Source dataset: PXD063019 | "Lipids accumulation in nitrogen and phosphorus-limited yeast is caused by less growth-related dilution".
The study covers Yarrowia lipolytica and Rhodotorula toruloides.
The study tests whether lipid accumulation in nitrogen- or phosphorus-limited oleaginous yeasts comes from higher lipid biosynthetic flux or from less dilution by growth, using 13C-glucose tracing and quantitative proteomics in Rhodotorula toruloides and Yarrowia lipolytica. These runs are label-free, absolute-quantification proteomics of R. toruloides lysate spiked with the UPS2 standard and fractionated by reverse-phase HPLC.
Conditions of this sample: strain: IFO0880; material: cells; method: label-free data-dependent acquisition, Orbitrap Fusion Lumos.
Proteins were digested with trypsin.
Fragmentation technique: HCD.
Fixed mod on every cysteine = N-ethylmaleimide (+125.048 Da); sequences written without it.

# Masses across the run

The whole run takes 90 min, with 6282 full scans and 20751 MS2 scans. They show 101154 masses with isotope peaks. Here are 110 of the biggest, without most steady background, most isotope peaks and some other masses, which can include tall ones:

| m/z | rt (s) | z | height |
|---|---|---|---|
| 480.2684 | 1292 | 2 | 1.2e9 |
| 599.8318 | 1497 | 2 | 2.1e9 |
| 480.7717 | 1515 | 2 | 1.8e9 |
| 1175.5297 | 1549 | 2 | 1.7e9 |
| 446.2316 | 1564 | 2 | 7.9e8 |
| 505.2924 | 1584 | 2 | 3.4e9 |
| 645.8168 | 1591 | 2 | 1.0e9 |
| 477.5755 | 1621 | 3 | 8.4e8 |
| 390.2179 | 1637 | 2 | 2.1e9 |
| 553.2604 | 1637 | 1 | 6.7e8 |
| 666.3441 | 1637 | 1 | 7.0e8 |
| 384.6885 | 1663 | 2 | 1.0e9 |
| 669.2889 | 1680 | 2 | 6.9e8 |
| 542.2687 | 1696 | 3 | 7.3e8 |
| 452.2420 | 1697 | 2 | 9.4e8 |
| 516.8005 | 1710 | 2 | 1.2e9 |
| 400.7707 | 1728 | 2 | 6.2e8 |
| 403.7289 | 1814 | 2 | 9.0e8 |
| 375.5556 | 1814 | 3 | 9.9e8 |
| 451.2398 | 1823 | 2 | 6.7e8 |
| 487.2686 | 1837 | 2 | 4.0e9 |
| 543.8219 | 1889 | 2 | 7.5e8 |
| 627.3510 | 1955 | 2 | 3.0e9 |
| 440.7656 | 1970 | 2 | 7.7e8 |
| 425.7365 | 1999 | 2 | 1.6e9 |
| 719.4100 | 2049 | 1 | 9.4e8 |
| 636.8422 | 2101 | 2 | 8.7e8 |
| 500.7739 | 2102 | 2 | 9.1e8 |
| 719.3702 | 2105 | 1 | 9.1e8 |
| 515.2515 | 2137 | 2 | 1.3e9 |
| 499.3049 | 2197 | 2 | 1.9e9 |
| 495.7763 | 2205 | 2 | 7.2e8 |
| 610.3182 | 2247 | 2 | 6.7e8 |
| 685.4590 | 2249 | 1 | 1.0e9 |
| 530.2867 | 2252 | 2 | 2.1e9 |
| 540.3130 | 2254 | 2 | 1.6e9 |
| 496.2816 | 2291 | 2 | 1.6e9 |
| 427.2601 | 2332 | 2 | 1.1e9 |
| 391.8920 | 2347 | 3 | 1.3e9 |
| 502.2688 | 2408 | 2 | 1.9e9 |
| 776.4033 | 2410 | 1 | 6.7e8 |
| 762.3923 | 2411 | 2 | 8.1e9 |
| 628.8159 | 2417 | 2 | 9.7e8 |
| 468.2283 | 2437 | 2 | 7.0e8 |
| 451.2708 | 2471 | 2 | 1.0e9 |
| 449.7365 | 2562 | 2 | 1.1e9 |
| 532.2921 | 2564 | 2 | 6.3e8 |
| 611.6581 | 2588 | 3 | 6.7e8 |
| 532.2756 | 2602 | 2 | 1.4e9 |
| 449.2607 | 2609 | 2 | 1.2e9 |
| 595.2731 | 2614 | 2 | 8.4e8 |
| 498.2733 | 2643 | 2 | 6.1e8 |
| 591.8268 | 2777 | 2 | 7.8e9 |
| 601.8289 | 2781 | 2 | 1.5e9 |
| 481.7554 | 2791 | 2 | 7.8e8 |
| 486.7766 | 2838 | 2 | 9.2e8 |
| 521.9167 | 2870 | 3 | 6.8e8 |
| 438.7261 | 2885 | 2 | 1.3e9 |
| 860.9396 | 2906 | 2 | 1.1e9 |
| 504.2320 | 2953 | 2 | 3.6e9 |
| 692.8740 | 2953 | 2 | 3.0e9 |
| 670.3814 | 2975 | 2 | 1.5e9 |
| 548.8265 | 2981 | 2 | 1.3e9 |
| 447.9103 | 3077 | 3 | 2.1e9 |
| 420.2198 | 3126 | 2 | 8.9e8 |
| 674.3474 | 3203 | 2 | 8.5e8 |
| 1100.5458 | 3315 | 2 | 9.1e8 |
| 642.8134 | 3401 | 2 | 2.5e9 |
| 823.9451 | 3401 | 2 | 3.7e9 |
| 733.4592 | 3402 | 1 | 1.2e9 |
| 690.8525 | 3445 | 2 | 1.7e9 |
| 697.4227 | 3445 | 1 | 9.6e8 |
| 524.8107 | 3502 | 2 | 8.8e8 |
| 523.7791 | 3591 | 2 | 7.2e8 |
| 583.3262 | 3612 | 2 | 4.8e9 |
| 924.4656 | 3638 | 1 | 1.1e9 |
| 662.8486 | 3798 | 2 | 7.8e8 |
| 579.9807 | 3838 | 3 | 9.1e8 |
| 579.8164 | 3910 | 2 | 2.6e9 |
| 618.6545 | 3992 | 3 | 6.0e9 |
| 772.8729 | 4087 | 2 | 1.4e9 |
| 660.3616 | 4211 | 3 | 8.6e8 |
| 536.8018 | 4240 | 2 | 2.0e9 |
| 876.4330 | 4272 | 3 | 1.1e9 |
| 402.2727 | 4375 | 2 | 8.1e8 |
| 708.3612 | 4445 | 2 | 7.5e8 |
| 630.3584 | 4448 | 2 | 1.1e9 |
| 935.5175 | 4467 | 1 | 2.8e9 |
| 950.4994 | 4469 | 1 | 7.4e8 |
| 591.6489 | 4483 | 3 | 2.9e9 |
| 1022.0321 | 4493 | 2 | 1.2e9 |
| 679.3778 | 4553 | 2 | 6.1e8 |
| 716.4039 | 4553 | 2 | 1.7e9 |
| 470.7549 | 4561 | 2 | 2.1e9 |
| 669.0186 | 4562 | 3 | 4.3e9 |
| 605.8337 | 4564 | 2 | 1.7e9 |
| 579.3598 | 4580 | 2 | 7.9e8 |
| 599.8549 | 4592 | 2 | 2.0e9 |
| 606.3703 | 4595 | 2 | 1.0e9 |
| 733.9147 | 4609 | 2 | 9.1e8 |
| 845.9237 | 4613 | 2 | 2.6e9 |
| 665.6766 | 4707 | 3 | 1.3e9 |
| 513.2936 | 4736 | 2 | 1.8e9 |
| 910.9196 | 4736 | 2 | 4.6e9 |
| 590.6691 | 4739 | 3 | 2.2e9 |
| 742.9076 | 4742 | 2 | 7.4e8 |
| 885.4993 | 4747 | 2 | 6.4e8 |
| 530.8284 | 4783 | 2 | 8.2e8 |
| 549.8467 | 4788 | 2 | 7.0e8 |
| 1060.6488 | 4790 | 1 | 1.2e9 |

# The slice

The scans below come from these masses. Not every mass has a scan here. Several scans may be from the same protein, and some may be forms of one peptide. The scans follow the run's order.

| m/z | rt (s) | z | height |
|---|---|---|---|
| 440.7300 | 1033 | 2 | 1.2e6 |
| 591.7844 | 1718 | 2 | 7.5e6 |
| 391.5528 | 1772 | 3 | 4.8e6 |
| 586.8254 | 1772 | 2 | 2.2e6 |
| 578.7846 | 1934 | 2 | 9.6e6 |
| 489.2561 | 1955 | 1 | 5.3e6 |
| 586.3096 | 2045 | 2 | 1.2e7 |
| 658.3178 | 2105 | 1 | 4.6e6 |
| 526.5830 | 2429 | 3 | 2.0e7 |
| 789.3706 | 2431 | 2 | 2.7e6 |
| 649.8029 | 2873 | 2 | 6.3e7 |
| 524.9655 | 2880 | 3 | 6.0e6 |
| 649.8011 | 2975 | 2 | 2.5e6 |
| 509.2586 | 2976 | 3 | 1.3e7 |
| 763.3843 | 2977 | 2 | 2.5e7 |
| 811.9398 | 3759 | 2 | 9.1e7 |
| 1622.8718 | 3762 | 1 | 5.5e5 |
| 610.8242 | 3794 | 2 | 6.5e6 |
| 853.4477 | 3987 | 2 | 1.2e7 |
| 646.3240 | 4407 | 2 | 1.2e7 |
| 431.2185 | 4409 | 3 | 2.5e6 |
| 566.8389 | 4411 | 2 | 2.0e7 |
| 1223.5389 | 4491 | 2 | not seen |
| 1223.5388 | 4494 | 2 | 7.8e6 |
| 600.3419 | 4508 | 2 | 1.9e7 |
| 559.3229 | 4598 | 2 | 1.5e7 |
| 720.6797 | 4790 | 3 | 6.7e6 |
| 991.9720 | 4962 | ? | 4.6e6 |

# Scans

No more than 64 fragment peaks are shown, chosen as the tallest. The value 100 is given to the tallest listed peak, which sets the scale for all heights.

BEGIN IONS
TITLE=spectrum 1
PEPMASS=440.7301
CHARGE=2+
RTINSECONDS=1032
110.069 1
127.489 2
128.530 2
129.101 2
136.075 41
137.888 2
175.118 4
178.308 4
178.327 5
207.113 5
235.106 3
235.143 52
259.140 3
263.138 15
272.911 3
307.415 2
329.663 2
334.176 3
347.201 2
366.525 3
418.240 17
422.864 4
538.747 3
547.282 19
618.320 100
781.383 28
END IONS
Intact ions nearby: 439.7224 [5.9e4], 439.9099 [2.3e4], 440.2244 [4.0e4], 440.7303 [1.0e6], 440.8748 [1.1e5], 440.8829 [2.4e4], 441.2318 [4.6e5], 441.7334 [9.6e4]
Assignment: VYAEAATR
ID confidence: 0.99
Source protein: Phosphoacetylglucosamine mutase (AAT19DRAFT_12965, A0A2T0AD76)
Annotated peaks:
136.075: imm Y
175.118: y1+
207.113: internal-YA-CO
235.106: internal-YA
235.143: a2+
259.140: y2-NH3+
263.138: b2+
334.176: b3+
347.201: y3+
418.240: y4+
547.282: y5+
618.320: y6+
781.383: y7+

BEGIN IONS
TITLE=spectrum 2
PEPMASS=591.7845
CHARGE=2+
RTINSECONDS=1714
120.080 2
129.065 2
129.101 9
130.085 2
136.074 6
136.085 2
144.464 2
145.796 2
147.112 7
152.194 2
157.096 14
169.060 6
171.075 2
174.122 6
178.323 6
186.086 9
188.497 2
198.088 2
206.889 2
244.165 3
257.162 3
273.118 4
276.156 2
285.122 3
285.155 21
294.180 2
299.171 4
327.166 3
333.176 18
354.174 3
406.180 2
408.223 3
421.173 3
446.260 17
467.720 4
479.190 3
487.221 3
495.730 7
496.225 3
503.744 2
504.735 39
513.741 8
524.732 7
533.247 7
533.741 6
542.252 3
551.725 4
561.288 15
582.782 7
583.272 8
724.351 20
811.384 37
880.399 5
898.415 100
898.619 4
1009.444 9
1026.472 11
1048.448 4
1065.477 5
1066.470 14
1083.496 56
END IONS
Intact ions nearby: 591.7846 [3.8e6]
Assignment: VGQSSYDLGEK
ID confidence: 0.99
Source protein: Vacuolar ATPase assembly protein VMA22 (FGENESH: predicted gene_3.282, A0A0K3CBP9)
Annotated peaks:
129.101: a2+
130.085: y1-NH3+
136.074: imm Y
147.112: y1+
157.096: b2+
186.086: internal-GQ
257.162: a3+
273.118: internal-GQS
276.156: y2+
285.155: b3+
333.176: y3+
354.174: b4-H2O+
446.260: y4+
504.735: y9-H2O++
513.741: y9++
533.247: y10-H2O++
533.741: y10-NH3++
542.252: y10++
561.288: y5+
582.782: precursor-H2O++
583.272: precursor-NH3++
724.351: y6+
811.384: y7+
880.399: y8-H2O+
898.415: y8+
1009.444: y9-NH3+
1026.472: y9+
1065.477: y10-H2O+
1066.470: y10-NH3+
1083.496: y10+

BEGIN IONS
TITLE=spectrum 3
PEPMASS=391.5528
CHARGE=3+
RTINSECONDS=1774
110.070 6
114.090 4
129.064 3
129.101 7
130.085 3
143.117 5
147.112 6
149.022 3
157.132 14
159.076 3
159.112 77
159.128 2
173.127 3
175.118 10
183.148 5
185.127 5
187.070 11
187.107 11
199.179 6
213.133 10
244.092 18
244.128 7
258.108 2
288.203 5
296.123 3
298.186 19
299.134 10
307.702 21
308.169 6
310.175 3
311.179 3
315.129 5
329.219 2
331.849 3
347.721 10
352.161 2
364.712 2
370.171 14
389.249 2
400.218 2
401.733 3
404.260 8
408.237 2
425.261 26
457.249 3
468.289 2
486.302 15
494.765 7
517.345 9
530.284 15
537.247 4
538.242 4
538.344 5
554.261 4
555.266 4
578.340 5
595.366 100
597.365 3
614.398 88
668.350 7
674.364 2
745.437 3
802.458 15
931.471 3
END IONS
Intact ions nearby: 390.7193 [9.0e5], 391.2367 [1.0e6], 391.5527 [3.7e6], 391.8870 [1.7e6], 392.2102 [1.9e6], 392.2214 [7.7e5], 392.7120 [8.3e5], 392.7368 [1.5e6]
Assignment: IAGEGMPITRK
ID confidence: 0.99
Source protein: BY PROTMAP: gi|472583907|gb|EMS21523.1| DnaJ family protein [Rhodosporidium toruloides NP11] gi|647400456|emb|CDR45934.1| RHTO0S11e06458g1_1 [Rhodosporidium toruloides] (FGENESH: predicted gene_16.93, A0A0K3CV79)
Annotated peaks:
129.101: y1-H2O+
130.085: y1-NH3+
147.112: y1+
157.132: a2+
185.127: b2+
244.092: internal-GEG
258.108: internal-AGE
307.702: y5++
315.129: internal-AGEG
364.712: y6-NH3++
401.733: y7++
404.260: y3+
457.249: y8-H2O++
468.289: internal-PITR
494.765: y9++
517.345: y4+
530.284: y10++
597.365: y5-NH3+
614.398: y5+
745.437: y6+
802.458: y7+

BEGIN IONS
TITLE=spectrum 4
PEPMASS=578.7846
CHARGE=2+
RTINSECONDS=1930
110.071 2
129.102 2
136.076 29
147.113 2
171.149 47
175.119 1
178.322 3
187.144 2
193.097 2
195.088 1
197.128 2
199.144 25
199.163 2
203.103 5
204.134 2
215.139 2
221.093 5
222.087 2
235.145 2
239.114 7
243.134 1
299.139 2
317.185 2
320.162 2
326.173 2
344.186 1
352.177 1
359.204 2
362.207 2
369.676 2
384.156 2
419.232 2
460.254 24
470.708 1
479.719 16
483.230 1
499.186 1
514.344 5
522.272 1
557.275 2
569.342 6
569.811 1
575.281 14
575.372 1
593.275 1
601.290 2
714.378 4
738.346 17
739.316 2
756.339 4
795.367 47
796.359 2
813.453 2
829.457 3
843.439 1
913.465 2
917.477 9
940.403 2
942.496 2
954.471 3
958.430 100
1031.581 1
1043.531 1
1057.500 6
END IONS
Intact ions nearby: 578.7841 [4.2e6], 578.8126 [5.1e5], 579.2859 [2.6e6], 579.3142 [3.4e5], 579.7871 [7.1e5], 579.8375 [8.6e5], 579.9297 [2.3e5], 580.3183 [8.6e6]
Assignment: VVYGYDTRPS
ID confidence: 0.99
Source protein: Phosphoacetylglucosamine mutase (AAT19DRAFT_12965, A0A2T0AD76)
Annotated peaks:
136.076: imm Y
171.149: a2+
193.097: internal-YG-CO
199.144: b2+
203.103: y2+
221.093: internal-YG
320.162: internal-VYG
359.204: y3+
362.207: b3+
369.676: y6++
384.156: internal-YGY
419.232: b4+
460.254: y4+
479.719: y8++
499.186: internal-YGYD
557.275: y5-H2O+
575.281: y5+
738.346: y6+
795.367: y7+
954.471: b8+
958.430: y8+
1057.500: y9+

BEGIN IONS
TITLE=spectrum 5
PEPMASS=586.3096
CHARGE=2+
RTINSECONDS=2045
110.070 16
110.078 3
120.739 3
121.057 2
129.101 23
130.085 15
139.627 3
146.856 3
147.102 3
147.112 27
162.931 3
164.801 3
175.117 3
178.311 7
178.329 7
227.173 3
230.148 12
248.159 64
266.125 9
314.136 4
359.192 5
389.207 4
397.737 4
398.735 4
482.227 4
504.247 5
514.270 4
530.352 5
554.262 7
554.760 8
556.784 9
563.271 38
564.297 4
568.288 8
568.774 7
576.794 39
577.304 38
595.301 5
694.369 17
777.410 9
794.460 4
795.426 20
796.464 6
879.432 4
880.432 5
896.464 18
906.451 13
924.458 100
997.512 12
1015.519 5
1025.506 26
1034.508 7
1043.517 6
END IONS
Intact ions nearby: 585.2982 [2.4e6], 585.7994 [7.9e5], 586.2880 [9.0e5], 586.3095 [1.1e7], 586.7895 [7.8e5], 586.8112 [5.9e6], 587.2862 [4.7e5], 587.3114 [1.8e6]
Assignment: RPCIVTETK
ID confidence: 0.99
Source protein: Proteophosphoglycan ppg4 (FGENESH: predicted gene_5.406, A0A0K3CEM5)
Annotated peaks:
129.101: y1-H2O+
130.085: y1-NH3+
147.112: y1+
230.148: y2-H2O+
248.159: y2+
359.192: y3-H2O+
389.207: b6-H2O++
504.247: b8-H2O++
577.304: precursor-H2O++
595.301: b4+
694.369: b5+
777.410: b6-H2O+
795.426: b6+
896.464: a7+
906.451: b7-H2O+
924.458: b7+
997.512: y8-H2O+
1015.519: y8+
1025.506: b8+

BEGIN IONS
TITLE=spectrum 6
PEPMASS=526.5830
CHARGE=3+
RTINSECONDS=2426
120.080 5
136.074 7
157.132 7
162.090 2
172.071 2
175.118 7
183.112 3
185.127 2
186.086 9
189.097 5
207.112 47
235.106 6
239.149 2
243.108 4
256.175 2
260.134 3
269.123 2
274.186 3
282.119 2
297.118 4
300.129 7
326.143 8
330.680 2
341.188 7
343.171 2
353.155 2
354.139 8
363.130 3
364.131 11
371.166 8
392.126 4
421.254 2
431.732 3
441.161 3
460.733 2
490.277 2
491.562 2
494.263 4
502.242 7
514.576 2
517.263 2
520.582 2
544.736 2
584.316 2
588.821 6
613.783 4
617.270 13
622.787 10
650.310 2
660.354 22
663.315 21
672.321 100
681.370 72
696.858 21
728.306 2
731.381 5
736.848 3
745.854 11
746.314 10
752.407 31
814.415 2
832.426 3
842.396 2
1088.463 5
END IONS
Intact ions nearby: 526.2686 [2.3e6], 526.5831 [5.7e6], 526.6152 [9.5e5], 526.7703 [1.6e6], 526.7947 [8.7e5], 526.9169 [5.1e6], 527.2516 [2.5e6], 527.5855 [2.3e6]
Assignment: SFVRPSGTEDCVR
ID confidence: 0.99
Source protein: Phosphoacetylglucosamine mutase (AAT19DRAFT_12965, A0A2T0AD76)
Annotated peaks:
120.080: imm F
175.118: y1+
207.112: a2+
235.106: b2+
243.108: y3-NH3++
256.175: y2-H2O+
274.186: y2+
300.129: y4-H2O++
490.277: b4+
502.242: y3+
520.582: precursor-H2O+++
544.736: y9++
613.783: y10-H2O++
617.270: y4+
622.787: y10++
663.315: y11-H2O++
672.321: y11++
728.306: y5-H2O+
731.381: b7+
736.848: y12-H2O++
745.854: y12++
746.314: y5+
814.415: b8-H2O+
832.426: b8+
1088.463: y9+

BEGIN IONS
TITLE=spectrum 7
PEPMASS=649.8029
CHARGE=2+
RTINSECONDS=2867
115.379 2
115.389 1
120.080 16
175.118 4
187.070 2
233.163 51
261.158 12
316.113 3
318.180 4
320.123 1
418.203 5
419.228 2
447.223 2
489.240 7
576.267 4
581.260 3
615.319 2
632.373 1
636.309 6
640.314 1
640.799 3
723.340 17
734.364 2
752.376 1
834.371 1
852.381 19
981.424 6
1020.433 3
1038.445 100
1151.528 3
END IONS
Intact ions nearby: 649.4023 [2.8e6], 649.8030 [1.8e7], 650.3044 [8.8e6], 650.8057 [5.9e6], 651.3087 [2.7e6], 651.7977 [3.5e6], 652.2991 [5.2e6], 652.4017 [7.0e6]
Assignment: FIGEESFAGGER
ID confidence: 0.99
Source protein: Inositol-1-monophosphatase (FGENESH: predicted gene_9.79, A0A0K3CJP0)
Annotated peaks:
120.080: imm F
175.118: y1+
187.070: internal-GE
233.163: a2+
261.158: b2+
316.113: internal-GEE
318.180: b3+
418.203: y4+
419.228: a4+
447.223: b4+
489.240: y5+
576.267: b5+
636.309: y6+
640.799: precursor-H2O++
723.340: y7+
834.371: y8-H2O+
852.381: y8+
981.424: y9+
1020.433: y10-H2O+
1038.445: y10+
1151.528: y11+

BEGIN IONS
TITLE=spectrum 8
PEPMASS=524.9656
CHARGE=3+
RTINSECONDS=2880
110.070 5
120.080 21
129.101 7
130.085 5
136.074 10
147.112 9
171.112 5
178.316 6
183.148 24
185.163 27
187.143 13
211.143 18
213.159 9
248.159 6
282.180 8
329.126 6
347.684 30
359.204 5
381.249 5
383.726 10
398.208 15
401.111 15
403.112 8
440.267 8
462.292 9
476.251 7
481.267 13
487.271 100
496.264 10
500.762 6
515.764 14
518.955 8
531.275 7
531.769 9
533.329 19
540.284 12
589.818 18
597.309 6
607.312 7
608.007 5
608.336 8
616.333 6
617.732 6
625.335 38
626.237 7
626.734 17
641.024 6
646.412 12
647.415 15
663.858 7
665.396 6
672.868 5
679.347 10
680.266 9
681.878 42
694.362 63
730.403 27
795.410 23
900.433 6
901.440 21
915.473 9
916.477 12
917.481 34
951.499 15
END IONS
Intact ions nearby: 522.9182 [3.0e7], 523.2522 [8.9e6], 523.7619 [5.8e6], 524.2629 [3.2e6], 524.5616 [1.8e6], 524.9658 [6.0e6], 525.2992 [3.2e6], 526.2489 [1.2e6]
Assignment: LPLAVQGVTPTHRPS
ID confidence: 0.99
Source protein: Uncharacterized protein (FGENESH: predicted gene_9.223, A0A0K3CP98)
Annotated peaks:
110.070: imm H
171.112: internal-AV
183.148: a2+
211.143: b2+
282.180: internal-PLA
347.684: y6++
359.204: y3+
381.249: internal-PLAV
398.208: y7++
476.251: y9++
487.271: y14+++
496.264: y4+
531.275: y10-H2O++
531.769: y10-NH3++
540.284: y10++
589.818: y11++
597.309: y5+
616.333: y12-H2O++
625.335: y12++
672.868: y13-H2O++
681.878: y13++
694.362: y6+
730.403: y14++
795.410: y7+
951.499: y9+

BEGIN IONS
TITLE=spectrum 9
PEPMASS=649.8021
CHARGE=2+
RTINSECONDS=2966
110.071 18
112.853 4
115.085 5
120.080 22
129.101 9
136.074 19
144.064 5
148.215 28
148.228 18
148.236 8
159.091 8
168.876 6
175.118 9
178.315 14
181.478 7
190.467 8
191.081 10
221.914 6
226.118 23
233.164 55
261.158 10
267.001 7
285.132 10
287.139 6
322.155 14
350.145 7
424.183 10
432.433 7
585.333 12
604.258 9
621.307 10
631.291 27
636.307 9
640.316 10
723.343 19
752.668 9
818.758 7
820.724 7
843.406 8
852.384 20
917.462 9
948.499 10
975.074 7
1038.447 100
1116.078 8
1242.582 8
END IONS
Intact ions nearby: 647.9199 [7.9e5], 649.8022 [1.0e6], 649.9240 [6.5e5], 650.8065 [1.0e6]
The same precursor as scan 7, but 2 min later. Recurring here: that scan's b2+, y1+, y6+, y7+, y8+ and y10+.
Assignment: FIGEESFAGGER
ID confidence: 0.90
Source protein: Inositol-1-monophosphatase (FGENESH: predicted gene_9.79, A0A0K3CJP0)
Annotated peaks:
120.080: imm F
175.118: y1+
233.164: a2+
261.158: b2+
287.139: y2-NH3+
636.307: y6+
723.343: y7+
852.384: y8+
1038.447: y10+

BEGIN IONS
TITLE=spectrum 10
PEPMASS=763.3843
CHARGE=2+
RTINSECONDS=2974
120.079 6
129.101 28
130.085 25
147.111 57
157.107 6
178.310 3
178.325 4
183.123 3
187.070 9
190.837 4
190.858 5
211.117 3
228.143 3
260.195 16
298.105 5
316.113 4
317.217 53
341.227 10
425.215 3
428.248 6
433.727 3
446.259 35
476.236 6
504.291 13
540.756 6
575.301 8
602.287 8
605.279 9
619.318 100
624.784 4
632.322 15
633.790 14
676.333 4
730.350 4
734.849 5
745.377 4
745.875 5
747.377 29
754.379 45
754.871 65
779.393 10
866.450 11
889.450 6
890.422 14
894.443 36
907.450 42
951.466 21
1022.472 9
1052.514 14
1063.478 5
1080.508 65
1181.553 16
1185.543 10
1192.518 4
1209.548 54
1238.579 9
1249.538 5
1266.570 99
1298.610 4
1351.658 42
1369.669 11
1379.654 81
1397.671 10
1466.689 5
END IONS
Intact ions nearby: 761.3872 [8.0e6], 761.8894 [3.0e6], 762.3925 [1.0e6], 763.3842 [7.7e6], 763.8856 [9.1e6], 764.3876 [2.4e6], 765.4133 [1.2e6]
Assignment: RAIYDQFGEEGLK
ID confidence: 0.99
Source protein: BY PROTMAP: gi|472583907|gb|EMS21523.1| DnaJ family protein [Rhodosporidium toruloides NP11] gi|647400456|emb|CDR45934.1| RHTO0S11e06458g1_1 [Rhodosporidium toruloides] (FGENESH: predicted gene_16.93, A0A0K3CV79)
Annotated peaks:
120.079: imm F
129.101: y1-H2O+
130.085: y1-NH3+
147.111: y1+
187.070: internal-GE
211.117: b2-NH3+
228.143: b2+
260.195: y2+
298.105: internal-GEE-H2O
316.113: internal-GEE
317.217: y3+
341.227: b3+
428.248: y4-H2O+
446.259: y4+
476.236: b8++
504.291: b4+
540.756: b9++
575.301: y5+
602.287: b5-NH3+
605.279: b10++
619.318: b5+
624.784: b11-H2O++
632.322: y6+
633.790: b11++
676.333: y12-H2O++
730.350: b6-NH3+
747.377: b6+
754.379: precursor-H2O++
754.871: precursor-NH3++
779.393: y7+
866.450: a7+
890.422: y8-NH3+
894.443: b7+
907.450: y8+
951.466: b8+
1022.472: y9+
1052.514: a9+
1063.478: b9-NH3+
1080.508: b9+
1181.553: a10+
1185.543: y10+
1192.518: b10-NH3+
1209.548: b10+
1238.579: a11+
1249.538: b11-NH3+
1266.570: b11+
1298.610: y11+
1351.658: y12-H2O+
1369.669: y12+
1379.654: b12+

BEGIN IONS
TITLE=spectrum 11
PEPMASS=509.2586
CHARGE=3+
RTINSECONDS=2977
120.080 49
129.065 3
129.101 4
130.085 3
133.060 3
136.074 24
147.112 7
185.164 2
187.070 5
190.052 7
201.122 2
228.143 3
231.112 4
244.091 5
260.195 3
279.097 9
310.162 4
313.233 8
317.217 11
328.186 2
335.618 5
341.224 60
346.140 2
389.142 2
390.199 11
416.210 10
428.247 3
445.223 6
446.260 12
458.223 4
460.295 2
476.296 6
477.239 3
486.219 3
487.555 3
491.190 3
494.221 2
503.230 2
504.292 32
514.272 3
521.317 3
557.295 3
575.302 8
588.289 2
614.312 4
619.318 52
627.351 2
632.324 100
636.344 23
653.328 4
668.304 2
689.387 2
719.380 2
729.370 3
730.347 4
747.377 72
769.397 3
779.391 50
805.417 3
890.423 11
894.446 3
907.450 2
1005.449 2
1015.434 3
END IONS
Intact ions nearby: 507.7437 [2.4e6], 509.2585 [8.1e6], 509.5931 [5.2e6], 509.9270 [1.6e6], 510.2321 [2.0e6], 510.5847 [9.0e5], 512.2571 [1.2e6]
The same neutral mass as scan 10, at another charge and at about the same time. The peaks in common include that scan's y1+, y2+, y3+, y4+, y5+, y6+, y7+ and y8+.
Assignment: RAIYDQFGEEGLK
ID confidence: 0.99
Source protein: BY PROTMAP: gi|472583907|gb|EMS21523.1| DnaJ family protein [Rhodosporidium toruloides NP11] gi|647400456|emb|CDR45934.1| RHTO0S11e06458g1_1 [Rhodosporidium toruloides] (FGENESH: predicted gene_16.93, A0A0K3CV79)
Annotated peaks:
120.080: imm F
129.101: y1-H2O+
130.085: y1-NH3+
136.074: imm Y
147.112: y1+
187.070: internal-GE
228.143: b2+
244.091: internal-DQ
260.195: y2+
279.097: internal-YD
310.162: b5++
313.233: a3+
317.217: y3+
390.199: y7++
428.247: y4-H2O+
445.223: y8-H2O++
446.260: y4+
476.296: a4+
503.230: y9-NH3++
504.292: b4+
557.295: y5-H2O+
575.302: y5+
614.312: y6-H2O+
619.318: b5+
632.324: y6+
719.380: a6+
729.370: b6-H2O+
730.347: b6-NH3+
747.377: b6+
779.391: y7+
890.423: y8-NH3+
894.446: b7+
907.450: y8+
1005.449: y9-NH3+

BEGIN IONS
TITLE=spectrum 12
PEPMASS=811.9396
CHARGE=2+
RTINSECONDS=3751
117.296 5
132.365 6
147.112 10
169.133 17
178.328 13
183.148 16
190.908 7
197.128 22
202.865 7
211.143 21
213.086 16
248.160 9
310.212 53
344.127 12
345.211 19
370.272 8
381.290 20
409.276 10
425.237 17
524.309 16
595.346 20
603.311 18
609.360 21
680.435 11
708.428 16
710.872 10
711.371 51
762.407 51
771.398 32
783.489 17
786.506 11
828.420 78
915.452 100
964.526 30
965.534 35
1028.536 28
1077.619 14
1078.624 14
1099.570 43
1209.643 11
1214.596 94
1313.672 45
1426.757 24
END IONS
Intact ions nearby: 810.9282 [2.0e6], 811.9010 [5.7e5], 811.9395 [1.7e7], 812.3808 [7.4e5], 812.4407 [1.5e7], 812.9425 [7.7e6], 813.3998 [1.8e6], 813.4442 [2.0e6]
Assignment: VPLVDALSGPAGGGSPTK
ID confidence: 0.99
Source protein: BY PROTMAP: gi|472583907|gb|EMS21523.1| DnaJ family protein [Rhodosporidium toruloides NP11] gi|647400456|emb|CDR45934.1| RHTO0S11e06458g1_1 [Rhodosporidium toruloides] (FGENESH: predicted gene_16.93, A0A0K3CV79)
Annotated peaks:
147.112: y1+
169.133: a2+
183.148: internal-PL-CO
197.128: b2+
211.143: internal-PL
248.160: y2+
310.212: b3+
345.211: y3+
409.276: b4+
425.237: internal-PLVD
524.309: b5+
595.346: b6+
603.311: y7+
609.360: internal-PLVDAL
680.435: a7+
708.428: b7+
762.407: y17++
771.398: y9+
828.420: y10+
915.452: y11+
1028.536: y12+
1099.570: y13+
1214.596: y14+
1313.672: y15+
1426.757: y16+

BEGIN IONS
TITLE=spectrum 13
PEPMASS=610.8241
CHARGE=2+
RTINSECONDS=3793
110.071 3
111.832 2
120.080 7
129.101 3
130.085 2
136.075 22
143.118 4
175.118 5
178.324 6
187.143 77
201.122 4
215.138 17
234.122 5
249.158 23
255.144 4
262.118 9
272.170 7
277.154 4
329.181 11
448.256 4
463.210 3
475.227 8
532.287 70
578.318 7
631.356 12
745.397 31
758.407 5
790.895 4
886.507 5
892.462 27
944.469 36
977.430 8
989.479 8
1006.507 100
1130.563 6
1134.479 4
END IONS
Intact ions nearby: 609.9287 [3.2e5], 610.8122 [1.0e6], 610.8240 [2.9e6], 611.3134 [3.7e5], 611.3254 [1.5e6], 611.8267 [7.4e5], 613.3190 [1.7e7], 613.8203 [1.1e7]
Assignment: TINFNVPYPR
ID confidence: 0.99
Source protein: BY PROTMAP: gi|472583907|gb|EMS21523.1| DnaJ family protein [Rhodosporidium toruloides NP11] gi|647400456|emb|CDR45934.1| RHTO0S11e06458g1_1 [Rhodosporidium toruloides] (FGENESH: predicted gene_16.93, A0A0K3CV79)
Annotated peaks:
120.080: imm F
136.075: imm Y
175.118: y1+
187.143: a2+
215.138: b2+
234.122: internal-NF-CO
255.144: y2-NH3+
262.118: internal-NF
272.170: y2+
329.181: b3+
475.227: internal-NFNV
532.287: y4+
631.356: y5+
745.397: y6+
892.462: y7+
989.479: y8-NH3+
1006.507: y8+

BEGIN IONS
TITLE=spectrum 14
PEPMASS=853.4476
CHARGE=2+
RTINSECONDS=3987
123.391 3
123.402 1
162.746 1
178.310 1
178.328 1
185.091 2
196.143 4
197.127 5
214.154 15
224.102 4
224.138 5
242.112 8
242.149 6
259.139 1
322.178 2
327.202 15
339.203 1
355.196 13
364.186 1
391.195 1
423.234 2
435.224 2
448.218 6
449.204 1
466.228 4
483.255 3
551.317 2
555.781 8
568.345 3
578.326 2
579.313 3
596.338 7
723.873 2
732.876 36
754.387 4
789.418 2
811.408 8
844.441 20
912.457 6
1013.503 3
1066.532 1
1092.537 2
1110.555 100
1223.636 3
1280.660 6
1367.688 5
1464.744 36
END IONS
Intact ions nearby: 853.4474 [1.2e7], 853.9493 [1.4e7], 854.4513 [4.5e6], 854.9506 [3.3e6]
Assignment: QLPSGLPTTGPAYTFR
ID confidence: 0.99
Source protein: Proteophosphoglycan ppg4 (FGENESH: predicted gene_5.406, A0A0K3CEM5)
Annotated peaks:
185.091: internal-PS
214.154: a2+
224.102: internal-PSG-H2O
224.138: b2-H2O+
242.112: internal-PSG
242.149: b2+
322.178: b3-NH3+
339.203: b3+
355.196: internal-LPSG
423.234: y3+
448.218: y8-NH3++
466.228: b5-NH3+
483.255: b5+
555.781: y10++
568.345: a6+
578.326: b6-H2O+
579.313: b6-NH3+
596.338: b6+
723.873: y14-H2O++
732.876: y14++
754.387: y6+
789.418: y15++
811.408: y7+
844.441: precursor-H2O++
912.457: y8+
1013.503: y9+
1092.537: y10-H2O+
1110.555: y10+
1223.636: y11+
1280.660: y12+
1367.688: y13+
1464.744: y14+

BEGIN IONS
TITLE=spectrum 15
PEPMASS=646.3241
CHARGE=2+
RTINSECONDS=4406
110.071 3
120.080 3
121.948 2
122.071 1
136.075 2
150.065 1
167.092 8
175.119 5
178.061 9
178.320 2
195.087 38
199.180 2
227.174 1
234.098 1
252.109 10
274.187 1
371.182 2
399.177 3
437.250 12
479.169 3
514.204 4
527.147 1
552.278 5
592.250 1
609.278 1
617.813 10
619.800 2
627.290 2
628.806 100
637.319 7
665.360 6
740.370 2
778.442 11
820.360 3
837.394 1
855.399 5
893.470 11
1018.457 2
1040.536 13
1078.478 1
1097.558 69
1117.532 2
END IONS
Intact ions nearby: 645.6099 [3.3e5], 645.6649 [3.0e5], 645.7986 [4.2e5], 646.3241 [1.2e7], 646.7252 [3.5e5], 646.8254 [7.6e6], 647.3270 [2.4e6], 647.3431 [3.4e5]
Assignment: GHGFDLLDYVR
ID confidence: 0.99
Source protein: Uncharacterized protein (FGENESH: predicted gene_9.223, A0A0K3CP98)
Annotated peaks:
110.071: imm H
120.080: imm F
136.075: imm Y
167.092: a2+
175.119: y1+
195.087: b2+
199.180: internal-LL-CO
227.174: internal-LL
234.098: b3-H2O+
252.109: b3+
274.187: y2+
371.182: a4+
399.177: b4+
437.250: y3+
514.204: b5+
552.278: y4+
609.278: b6-H2O+
617.813: y10++
627.290: b6+
637.319: precursor-H2O++
665.360: y5+
740.370: b7+
778.442: y6+
837.394: b8-H2O+
855.399: b8+
893.470: y7+
1018.457: b9+
1040.536: y8+
1097.558: y9+
1117.532: b10+

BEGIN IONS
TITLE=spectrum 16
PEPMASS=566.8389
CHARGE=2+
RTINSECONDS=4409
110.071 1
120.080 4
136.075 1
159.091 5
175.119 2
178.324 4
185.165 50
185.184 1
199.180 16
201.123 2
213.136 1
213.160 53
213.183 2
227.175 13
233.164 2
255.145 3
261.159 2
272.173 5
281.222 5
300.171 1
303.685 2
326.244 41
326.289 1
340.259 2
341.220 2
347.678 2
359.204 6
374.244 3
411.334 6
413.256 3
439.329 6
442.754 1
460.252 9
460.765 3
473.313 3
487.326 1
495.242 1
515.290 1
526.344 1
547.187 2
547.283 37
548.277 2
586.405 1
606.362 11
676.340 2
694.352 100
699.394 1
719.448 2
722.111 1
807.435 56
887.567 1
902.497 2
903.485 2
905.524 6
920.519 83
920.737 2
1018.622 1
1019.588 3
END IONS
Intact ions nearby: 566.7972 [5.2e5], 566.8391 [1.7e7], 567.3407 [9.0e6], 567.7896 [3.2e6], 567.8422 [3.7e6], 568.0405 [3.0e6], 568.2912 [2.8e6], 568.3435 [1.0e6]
Assignment: LVLLFSTSPR
ID confidence: 0.99
Source protein: Proteophosphoglycan ppg4 (FGENESH: predicted gene_5.406, A0A0K3CEM5)
Annotated peaks:
120.080: imm F
175.119: y1+
185.165: a2+
199.180: internal-LL-CO
213.160: b2+
227.175: internal-LL
233.164: internal-LF-CO
255.145: y2-NH3+
261.159: internal-LF
272.173: y2+
326.244: b3+
347.678: y6++
359.204: y3+
374.244: internal-LLF
411.334: a4+
439.329: b4+
460.252: y4+
460.765: y8++
473.313: internal-VLLF
547.283: y5+
676.340: y6-H2O+
694.352: y6+
807.435: y7+
920.519: y8+
1019.588: y9+

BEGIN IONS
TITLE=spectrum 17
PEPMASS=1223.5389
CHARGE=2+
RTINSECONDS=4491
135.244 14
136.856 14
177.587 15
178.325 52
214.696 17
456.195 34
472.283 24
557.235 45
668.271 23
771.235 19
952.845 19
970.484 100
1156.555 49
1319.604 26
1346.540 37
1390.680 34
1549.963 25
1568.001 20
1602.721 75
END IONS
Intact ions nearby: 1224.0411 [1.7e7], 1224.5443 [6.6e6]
Assignment: CLNTEGTPDAYGEPTIEGYYK
ID confidence: 0.90
Source protein: Phosphoacetylglucosamine mutase (AAT19DRAFT_12965, A0A2T0AD76)
Annotated peaks:
456.195: b3+
557.235: b4+
668.271: b5-H2O+
970.484: y8+
1156.555: y10+
1319.604: y11+
1390.680: y12+
1602.721: y14+

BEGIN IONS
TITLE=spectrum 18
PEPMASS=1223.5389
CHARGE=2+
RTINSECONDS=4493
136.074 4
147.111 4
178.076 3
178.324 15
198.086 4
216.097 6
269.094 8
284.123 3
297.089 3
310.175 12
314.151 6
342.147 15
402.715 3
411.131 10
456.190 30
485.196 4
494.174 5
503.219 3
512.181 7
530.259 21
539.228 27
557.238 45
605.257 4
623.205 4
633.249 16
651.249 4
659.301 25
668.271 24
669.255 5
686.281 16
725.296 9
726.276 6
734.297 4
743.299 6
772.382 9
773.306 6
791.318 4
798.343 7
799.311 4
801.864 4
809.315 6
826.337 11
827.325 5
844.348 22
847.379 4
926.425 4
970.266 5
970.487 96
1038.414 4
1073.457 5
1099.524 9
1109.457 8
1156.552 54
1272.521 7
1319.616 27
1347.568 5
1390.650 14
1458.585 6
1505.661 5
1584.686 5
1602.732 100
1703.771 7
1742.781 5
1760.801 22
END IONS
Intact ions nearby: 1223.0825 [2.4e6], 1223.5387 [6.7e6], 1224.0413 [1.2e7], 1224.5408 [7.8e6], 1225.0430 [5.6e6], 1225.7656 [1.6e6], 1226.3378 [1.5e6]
The same precursor as scan 17 and at about the same time. The peaks in common include that scan's b3+, b4+, y8+, y10+, y11+, y12+ and y14+.
Assignment: CLNTEGTPDAYGEPTIEGYYK
ID confidence: 0.99
Source protein: Phosphoacetylglucosamine mutase (AAT19DRAFT_12965, A0A2T0AD76)
Annotated peaks:
136.074: imm Y
147.111: y1+
198.086: internal-NT-H2O
216.097: internal-NT
284.123: internal-PDA
310.175: y2+
314.151: a2+
342.147: b2+
456.190: b3+
530.259: y4+
539.228: b4-H2O+
557.238: b4+
633.249: internal-PDAYGE
659.301: y5+
668.271: b5-H2O+
669.255: b5-NH3+
686.281: b5+
725.296: b6-H2O+
726.276: b6-NH3+
743.299: b6+
772.382: y6+
801.864: y14++
826.337: b7-H2O+
827.325: b7-NH3+
844.348: b7+
970.487: y8+
1038.414: b9-H2O+
1099.524: y9+
1109.457: b10-H2O+
1156.552: y10+
1272.521: b11-H2O+
1319.616: y11+
1347.568: b12+
1390.650: y12+
1458.585: b13-H2O+
1505.661: y13+
1602.732: y14+
1703.771: y15+
1742.781: y16-H2O+
1760.801: y16+

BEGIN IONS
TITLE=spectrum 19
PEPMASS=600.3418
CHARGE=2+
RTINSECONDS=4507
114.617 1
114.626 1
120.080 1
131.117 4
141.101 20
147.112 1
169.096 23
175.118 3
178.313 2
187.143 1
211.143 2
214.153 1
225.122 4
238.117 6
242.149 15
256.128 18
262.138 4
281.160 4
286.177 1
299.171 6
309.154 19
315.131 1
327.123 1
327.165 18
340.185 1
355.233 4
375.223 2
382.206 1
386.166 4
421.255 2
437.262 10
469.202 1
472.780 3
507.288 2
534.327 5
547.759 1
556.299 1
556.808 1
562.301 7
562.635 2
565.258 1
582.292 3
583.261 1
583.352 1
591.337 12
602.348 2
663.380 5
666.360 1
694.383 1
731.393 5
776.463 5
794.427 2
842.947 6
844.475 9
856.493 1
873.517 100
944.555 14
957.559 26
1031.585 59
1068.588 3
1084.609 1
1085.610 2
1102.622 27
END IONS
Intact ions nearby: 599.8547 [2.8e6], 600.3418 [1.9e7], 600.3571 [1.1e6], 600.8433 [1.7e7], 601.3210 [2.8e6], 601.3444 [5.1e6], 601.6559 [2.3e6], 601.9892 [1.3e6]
Assignment: PASAPLELFVR
ID confidence: 0.99
Source protein: Proteophosphoglycan ppg4 (FGENESH: predicted gene_5.406, A0A0K3CEM5)
Annotated peaks:
120.080: imm F
141.101: a2+
169.096: b2+
175.118: y1+
211.143: internal-PL
238.117: b3-H2O+
256.128: b3+
299.171: a4+
309.154: b4-H2O+
327.165: b4+
340.185: internal-PLE
421.255: y3+
437.262: y7++
472.780: y8++
507.288: y9-H2O++
591.337: precursor-H2O++
663.380: y5+
776.463: y6+
856.493: y7-NH3+
873.517: y7+
944.555: y8+
1031.585: y9+
1084.609: y10-H2O+
1102.622: y10+

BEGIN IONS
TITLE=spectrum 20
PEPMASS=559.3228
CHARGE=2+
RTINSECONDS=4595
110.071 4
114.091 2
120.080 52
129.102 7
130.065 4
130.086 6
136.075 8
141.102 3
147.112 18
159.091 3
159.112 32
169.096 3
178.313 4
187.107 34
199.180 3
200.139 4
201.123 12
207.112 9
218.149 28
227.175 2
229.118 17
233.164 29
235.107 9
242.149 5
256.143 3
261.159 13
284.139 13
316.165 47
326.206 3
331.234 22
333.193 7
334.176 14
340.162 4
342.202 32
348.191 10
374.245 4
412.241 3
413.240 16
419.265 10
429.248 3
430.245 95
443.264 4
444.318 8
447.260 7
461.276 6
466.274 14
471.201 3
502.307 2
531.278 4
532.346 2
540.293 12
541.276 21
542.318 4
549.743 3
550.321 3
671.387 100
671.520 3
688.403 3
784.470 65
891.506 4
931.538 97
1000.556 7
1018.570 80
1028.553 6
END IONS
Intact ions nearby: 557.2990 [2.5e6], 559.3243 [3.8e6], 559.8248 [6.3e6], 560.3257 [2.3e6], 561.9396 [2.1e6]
Assignment: VSFILQPWK
ID confidence: 0.99
Source protein: Uncharacterized protein (FGENESH: predicted gene_9.223, A0A0K3CP98)
Annotated peaks:
120.080: imm F
129.102: y1-H2O+
130.086: y1-NH3+
147.112: y1+
159.091: imm W
159.112: a2+
169.096: b2-H2O+
187.107: b2+
199.180: internal-IL-CO
207.112: internal-SF-CO
227.175: internal-IL
233.164: internal-FI-CO
235.107: internal-SF
242.149: internal-LQ
256.143: internal-PW-CO
261.159: internal-FI
284.139: internal-PW
316.165: b3-H2O+
333.193: y2+
334.176: b3+
348.191: internal-SFI
374.245: internal-FIL
419.265: a4+
429.248: b4-H2O+
430.245: y3+
447.260: b4+
461.276: internal-SFIL
466.274: y7++
540.293: y4-H2O+
541.276: y4-NH3+
550.321: precursor-H2O++
671.387: y5+
688.403: b6+
784.470: y6+
931.538: y7+
1000.556: y8-H2O+
1018.570: y8+

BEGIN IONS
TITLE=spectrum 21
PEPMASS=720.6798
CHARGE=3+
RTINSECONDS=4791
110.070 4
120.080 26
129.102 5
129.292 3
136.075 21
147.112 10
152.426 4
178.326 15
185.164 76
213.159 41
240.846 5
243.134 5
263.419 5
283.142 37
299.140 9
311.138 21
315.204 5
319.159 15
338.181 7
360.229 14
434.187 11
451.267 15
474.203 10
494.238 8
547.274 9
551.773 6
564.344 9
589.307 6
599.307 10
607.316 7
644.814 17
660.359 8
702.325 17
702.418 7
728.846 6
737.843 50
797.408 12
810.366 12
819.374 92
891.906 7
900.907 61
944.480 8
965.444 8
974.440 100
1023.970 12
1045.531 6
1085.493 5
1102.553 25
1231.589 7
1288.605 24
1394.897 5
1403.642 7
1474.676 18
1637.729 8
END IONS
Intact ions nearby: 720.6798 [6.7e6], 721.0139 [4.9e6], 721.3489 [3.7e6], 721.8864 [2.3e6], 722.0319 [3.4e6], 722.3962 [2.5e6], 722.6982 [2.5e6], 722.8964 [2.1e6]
Assignment: IVFYYADGEGTFHLLDGDK
ID confidence: 0.99
Source protein: Phosphoacetylglucosamine mutase (AAT19DRAFT_12965, A0A2T0AD76)
Annotated peaks:
110.070: imm H
120.080: imm F
129.102: y1-H2O+
136.075: imm Y
147.112: y1+
185.164: a2+
213.159: b2+
283.142: internal-FY-CO
311.138: internal-FY
319.159: y3+
360.229: b3+
434.187: y4+
474.203: internal-FYY
547.274: y5+
551.773: y10++
644.814: y12++
660.359: y6+
702.325: y13++
728.846: y14-H2O++
737.843: y14++
797.408: y7+
810.366: y15-H2O++
819.374: y15++
891.906: y16-H2O++
900.907: y16++
944.480: y8+
965.444: y17-H2O++
974.440: y17++
1023.970: y18++
1045.531: y9+
1102.553: y10+
1231.589: y11+
1288.605: y12+
1403.642: y13+
1474.676: y14+
1637.729: y15+

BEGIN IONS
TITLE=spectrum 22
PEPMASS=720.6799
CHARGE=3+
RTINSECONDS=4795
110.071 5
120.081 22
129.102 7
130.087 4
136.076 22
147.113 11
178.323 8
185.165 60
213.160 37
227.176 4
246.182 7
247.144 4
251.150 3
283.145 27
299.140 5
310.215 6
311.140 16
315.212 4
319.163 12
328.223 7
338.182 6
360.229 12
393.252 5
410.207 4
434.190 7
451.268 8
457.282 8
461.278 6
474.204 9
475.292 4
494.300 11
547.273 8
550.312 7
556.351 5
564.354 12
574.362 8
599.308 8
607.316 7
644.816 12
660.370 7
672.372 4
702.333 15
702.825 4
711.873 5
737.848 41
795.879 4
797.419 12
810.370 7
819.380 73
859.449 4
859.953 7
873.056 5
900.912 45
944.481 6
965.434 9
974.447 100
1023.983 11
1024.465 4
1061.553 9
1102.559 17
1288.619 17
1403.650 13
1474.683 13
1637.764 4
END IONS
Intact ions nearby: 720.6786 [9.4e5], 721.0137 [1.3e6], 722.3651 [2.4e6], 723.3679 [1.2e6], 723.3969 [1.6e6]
The same precursor as scan 21 and at about the same time. Recurring here: scan 21's y13++, y14+, y14++, y15+, y15++, y16++, y17++ and y18++.
Assignment: IVFYYADGEGTFHLLDGDK
ID confidence: 0.99
Source protein: Phosphoacetylglucosamine mutase (AAT19DRAFT_12965, A0A2T0AD76)
Annotated peaks:
110.071: imm H
120.081: imm F
129.102: y1-H2O+
130.087: y1-NH3+
136.076: imm Y
147.113: y1+
185.165: a2+
213.160: b2+
227.176: internal-LL
247.144: internal-VF
251.150: internal-HL
283.145: internal-FY-CO
311.140: internal-FY
319.163: y3+
360.229: b3+
410.207: internal-VFY
434.190: y4+
474.204: internal-FYY
547.273: y5+
644.816: y12++
702.333: y13++
737.848: y14++
797.419: y7+
810.370: y15-H2O++
819.380: y15++
900.912: y16++
944.481: y8+
965.434: y17-H2O++
974.447: y17++
1023.983: y18++
1102.559: y10+
1288.619: y12+
1403.650: y13+
1474.683: y14+
1637.764: y15+

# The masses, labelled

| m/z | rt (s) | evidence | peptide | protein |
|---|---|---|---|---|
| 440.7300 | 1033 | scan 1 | VYAEAATR | Phosphoacetylglucosamine mutase (A0A2T0AD76) |
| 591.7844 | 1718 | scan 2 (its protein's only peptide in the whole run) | VGQSSYDLGEK | Vacuolar ATPase assembly protein VMA22 (A0A0K3CBP9) (rests on one peptide) |
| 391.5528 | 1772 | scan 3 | IAGEGMPITRK | BY PROTMAP: gi|472583907|gb|EMS21523.1| DnaJ family protein [Rhodosporidium toruloides NP11] gi|647400456|emb|CDR45934.1| RHTO0S11e06458g1_1 [Rhodosporidium toruloides] (A0A0K3CV79) |
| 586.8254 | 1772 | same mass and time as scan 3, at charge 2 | IAGEGMPITRK | BY PROTMAP: gi|472583907|gb|EMS21523.1| DnaJ family protein [Rhodosporidium toruloides NP11] gi|647400456|emb|CDR45934.1| RHTO0S11e06458g1_1 [Rhodosporidium toruloides] (A0A0K3CV79) |
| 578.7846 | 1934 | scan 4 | VVYGYDTRPS | Phosphoacetylglucosamine mutase (A0A2T0AD76) |
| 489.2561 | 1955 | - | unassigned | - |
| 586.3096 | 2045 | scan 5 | RPCIVTETK | Proteophosphoglycan ppg4 (A0A0K3CEM5) |
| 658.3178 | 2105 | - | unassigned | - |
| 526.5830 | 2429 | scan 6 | SFVRPSGTEDCVR | Phosphoacetylglucosamine mutase (A0A2T0AD76) |
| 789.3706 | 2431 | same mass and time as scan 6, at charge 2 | SFVRPSGTEDCVR | Phosphoacetylglucosamine mutase (A0A2T0AD76) |
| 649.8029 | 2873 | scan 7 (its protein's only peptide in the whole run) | FIGEESFAGGER | Inositol-1-monophosphatase (A0A0K3CJP0) (rests on one peptide) |
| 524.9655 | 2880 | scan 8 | LPLAVQGVTPTHRPS | Uncharacterized protein (A0A0K3CP98) |
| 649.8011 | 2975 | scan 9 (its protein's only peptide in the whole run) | FIGEESFAGGER | Inositol-1-monophosphatase (A0A0K3CJP0) (rests on one peptide) |
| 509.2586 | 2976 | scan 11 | RAIYDQFGEEGLK | BY PROTMAP: gi|472583907|gb|EMS21523.1| DnaJ family protein [Rhodosporidium toruloides NP11] gi|647400456|emb|CDR45934.1| RHTO0S11e06458g1_1 [Rhodosporidium toruloides] (A0A0K3CV79) |
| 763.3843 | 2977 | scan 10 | RAIYDQFGEEGLK | BY PROTMAP: gi|472583907|gb|EMS21523.1| DnaJ family protein [Rhodosporidium toruloides NP11] gi|647400456|emb|CDR45934.1| RHTO0S11e06458g1_1 [Rhodosporidium toruloides] (A0A0K3CV79) |
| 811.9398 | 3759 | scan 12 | VPLVDALSGPAGGGSPTK | BY PROTMAP: gi|472583907|gb|EMS21523.1| DnaJ family protein [Rhodosporidium toruloides NP11] gi|647400456|emb|CDR45934.1| RHTO0S11e06458g1_1 [Rhodosporidium toruloides] (A0A0K3CV79) |
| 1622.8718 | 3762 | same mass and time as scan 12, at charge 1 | VPLVDALSGPAGGGSPTK | BY PROTMAP: gi|472583907|gb|EMS21523.1| DnaJ family protein [Rhodosporidium toruloides NP11] gi|647400456|emb|CDR45934.1| RHTO0S11e06458g1_1 [Rhodosporidium toruloides] (A0A0K3CV79) |
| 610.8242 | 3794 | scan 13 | TINFNVPYPR | BY PROTMAP: gi|472583907|gb|EMS21523.1| DnaJ family protein [Rhodosporidium toruloides NP11] gi|647400456|emb|CDR45934.1| RHTO0S11e06458g1_1 [Rhodosporidium toruloides] (A0A0K3CV79) |
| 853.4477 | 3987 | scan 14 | QLPSGLPTTGPAYTFR | Proteophosphoglycan ppg4 (A0A0K3CEM5) |
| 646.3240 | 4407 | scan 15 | GHGFDLLDYVR | Uncharacterized protein (A0A0K3CP98) |
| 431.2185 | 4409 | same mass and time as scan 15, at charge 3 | GHGFDLLDYVR | Uncharacterized protein (A0A0K3CP98) |
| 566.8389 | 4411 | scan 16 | LVLLFSTSPR | Proteophosphoglycan ppg4 (A0A0K3CEM5) |
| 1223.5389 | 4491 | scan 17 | CLNTEGTPDAYGEPTIEGYYK | Phosphoacetylglucosamine mutase (A0A2T0AD76) |
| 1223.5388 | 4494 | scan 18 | CLNTEGTPDAYGEPTIEGYYK | Phosphoacetylglucosamine mutase (A0A2T0AD76) |
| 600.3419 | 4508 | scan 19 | PASAPLELFVR | Proteophosphoglycan ppg4 (A0A0K3CEM5) |
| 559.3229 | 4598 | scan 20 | VSFILQPWK | Uncharacterized protein (A0A0K3CP98) |
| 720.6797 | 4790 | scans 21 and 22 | IVFYYADGEGTFHLLDGDK | Phosphoacetylglucosamine mutase (A0A2T0AD76) |
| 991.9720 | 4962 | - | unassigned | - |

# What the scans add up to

- Scans 1, 4, 6, 17, 18, 21 and 22: 5 peptides of Phosphoacetylglucosamine mutase (AAT19DRAFT_12965, A0A2T0AD76). These scans cover residues 127-136, 172-192, 288-306 and 498-518 of its 547 residues.
- Scans 3, 10, 11, 12 and 13: 4 peptides of BY PROTMAP: gi|472583907|gb|EMS21523.1| DnaJ family protein [Rhodosporidium toruloides NP11] gi|647400456|emb|CDR45934.1| RHTO0S11e06458g1_1 [Rhodosporidium toruloides] (FGENESH: predicted gene_16.93, A0A0K3CV79). These scans cover residues 62-74, 299-316, 325-334 and 348-358 of its 392 residues.
- Scans 5, 14, 16 and 19: 4 peptides of Proteophosphoglycan ppg4 (FGENESH: predicted gene_5.406, A0A0K3CEM5). These scans cover residues 157-165, 221-230, 342-357 and 475-485 of its 730 residues.
- Scans 8, 15 and 20: 3 peptides of Uncharacterized protein (FGENESH: predicted gene_9.223, A0A0K3CP98). These scans cover residues 573-587, 786-796 and 1158-1166 of its 1291 residues.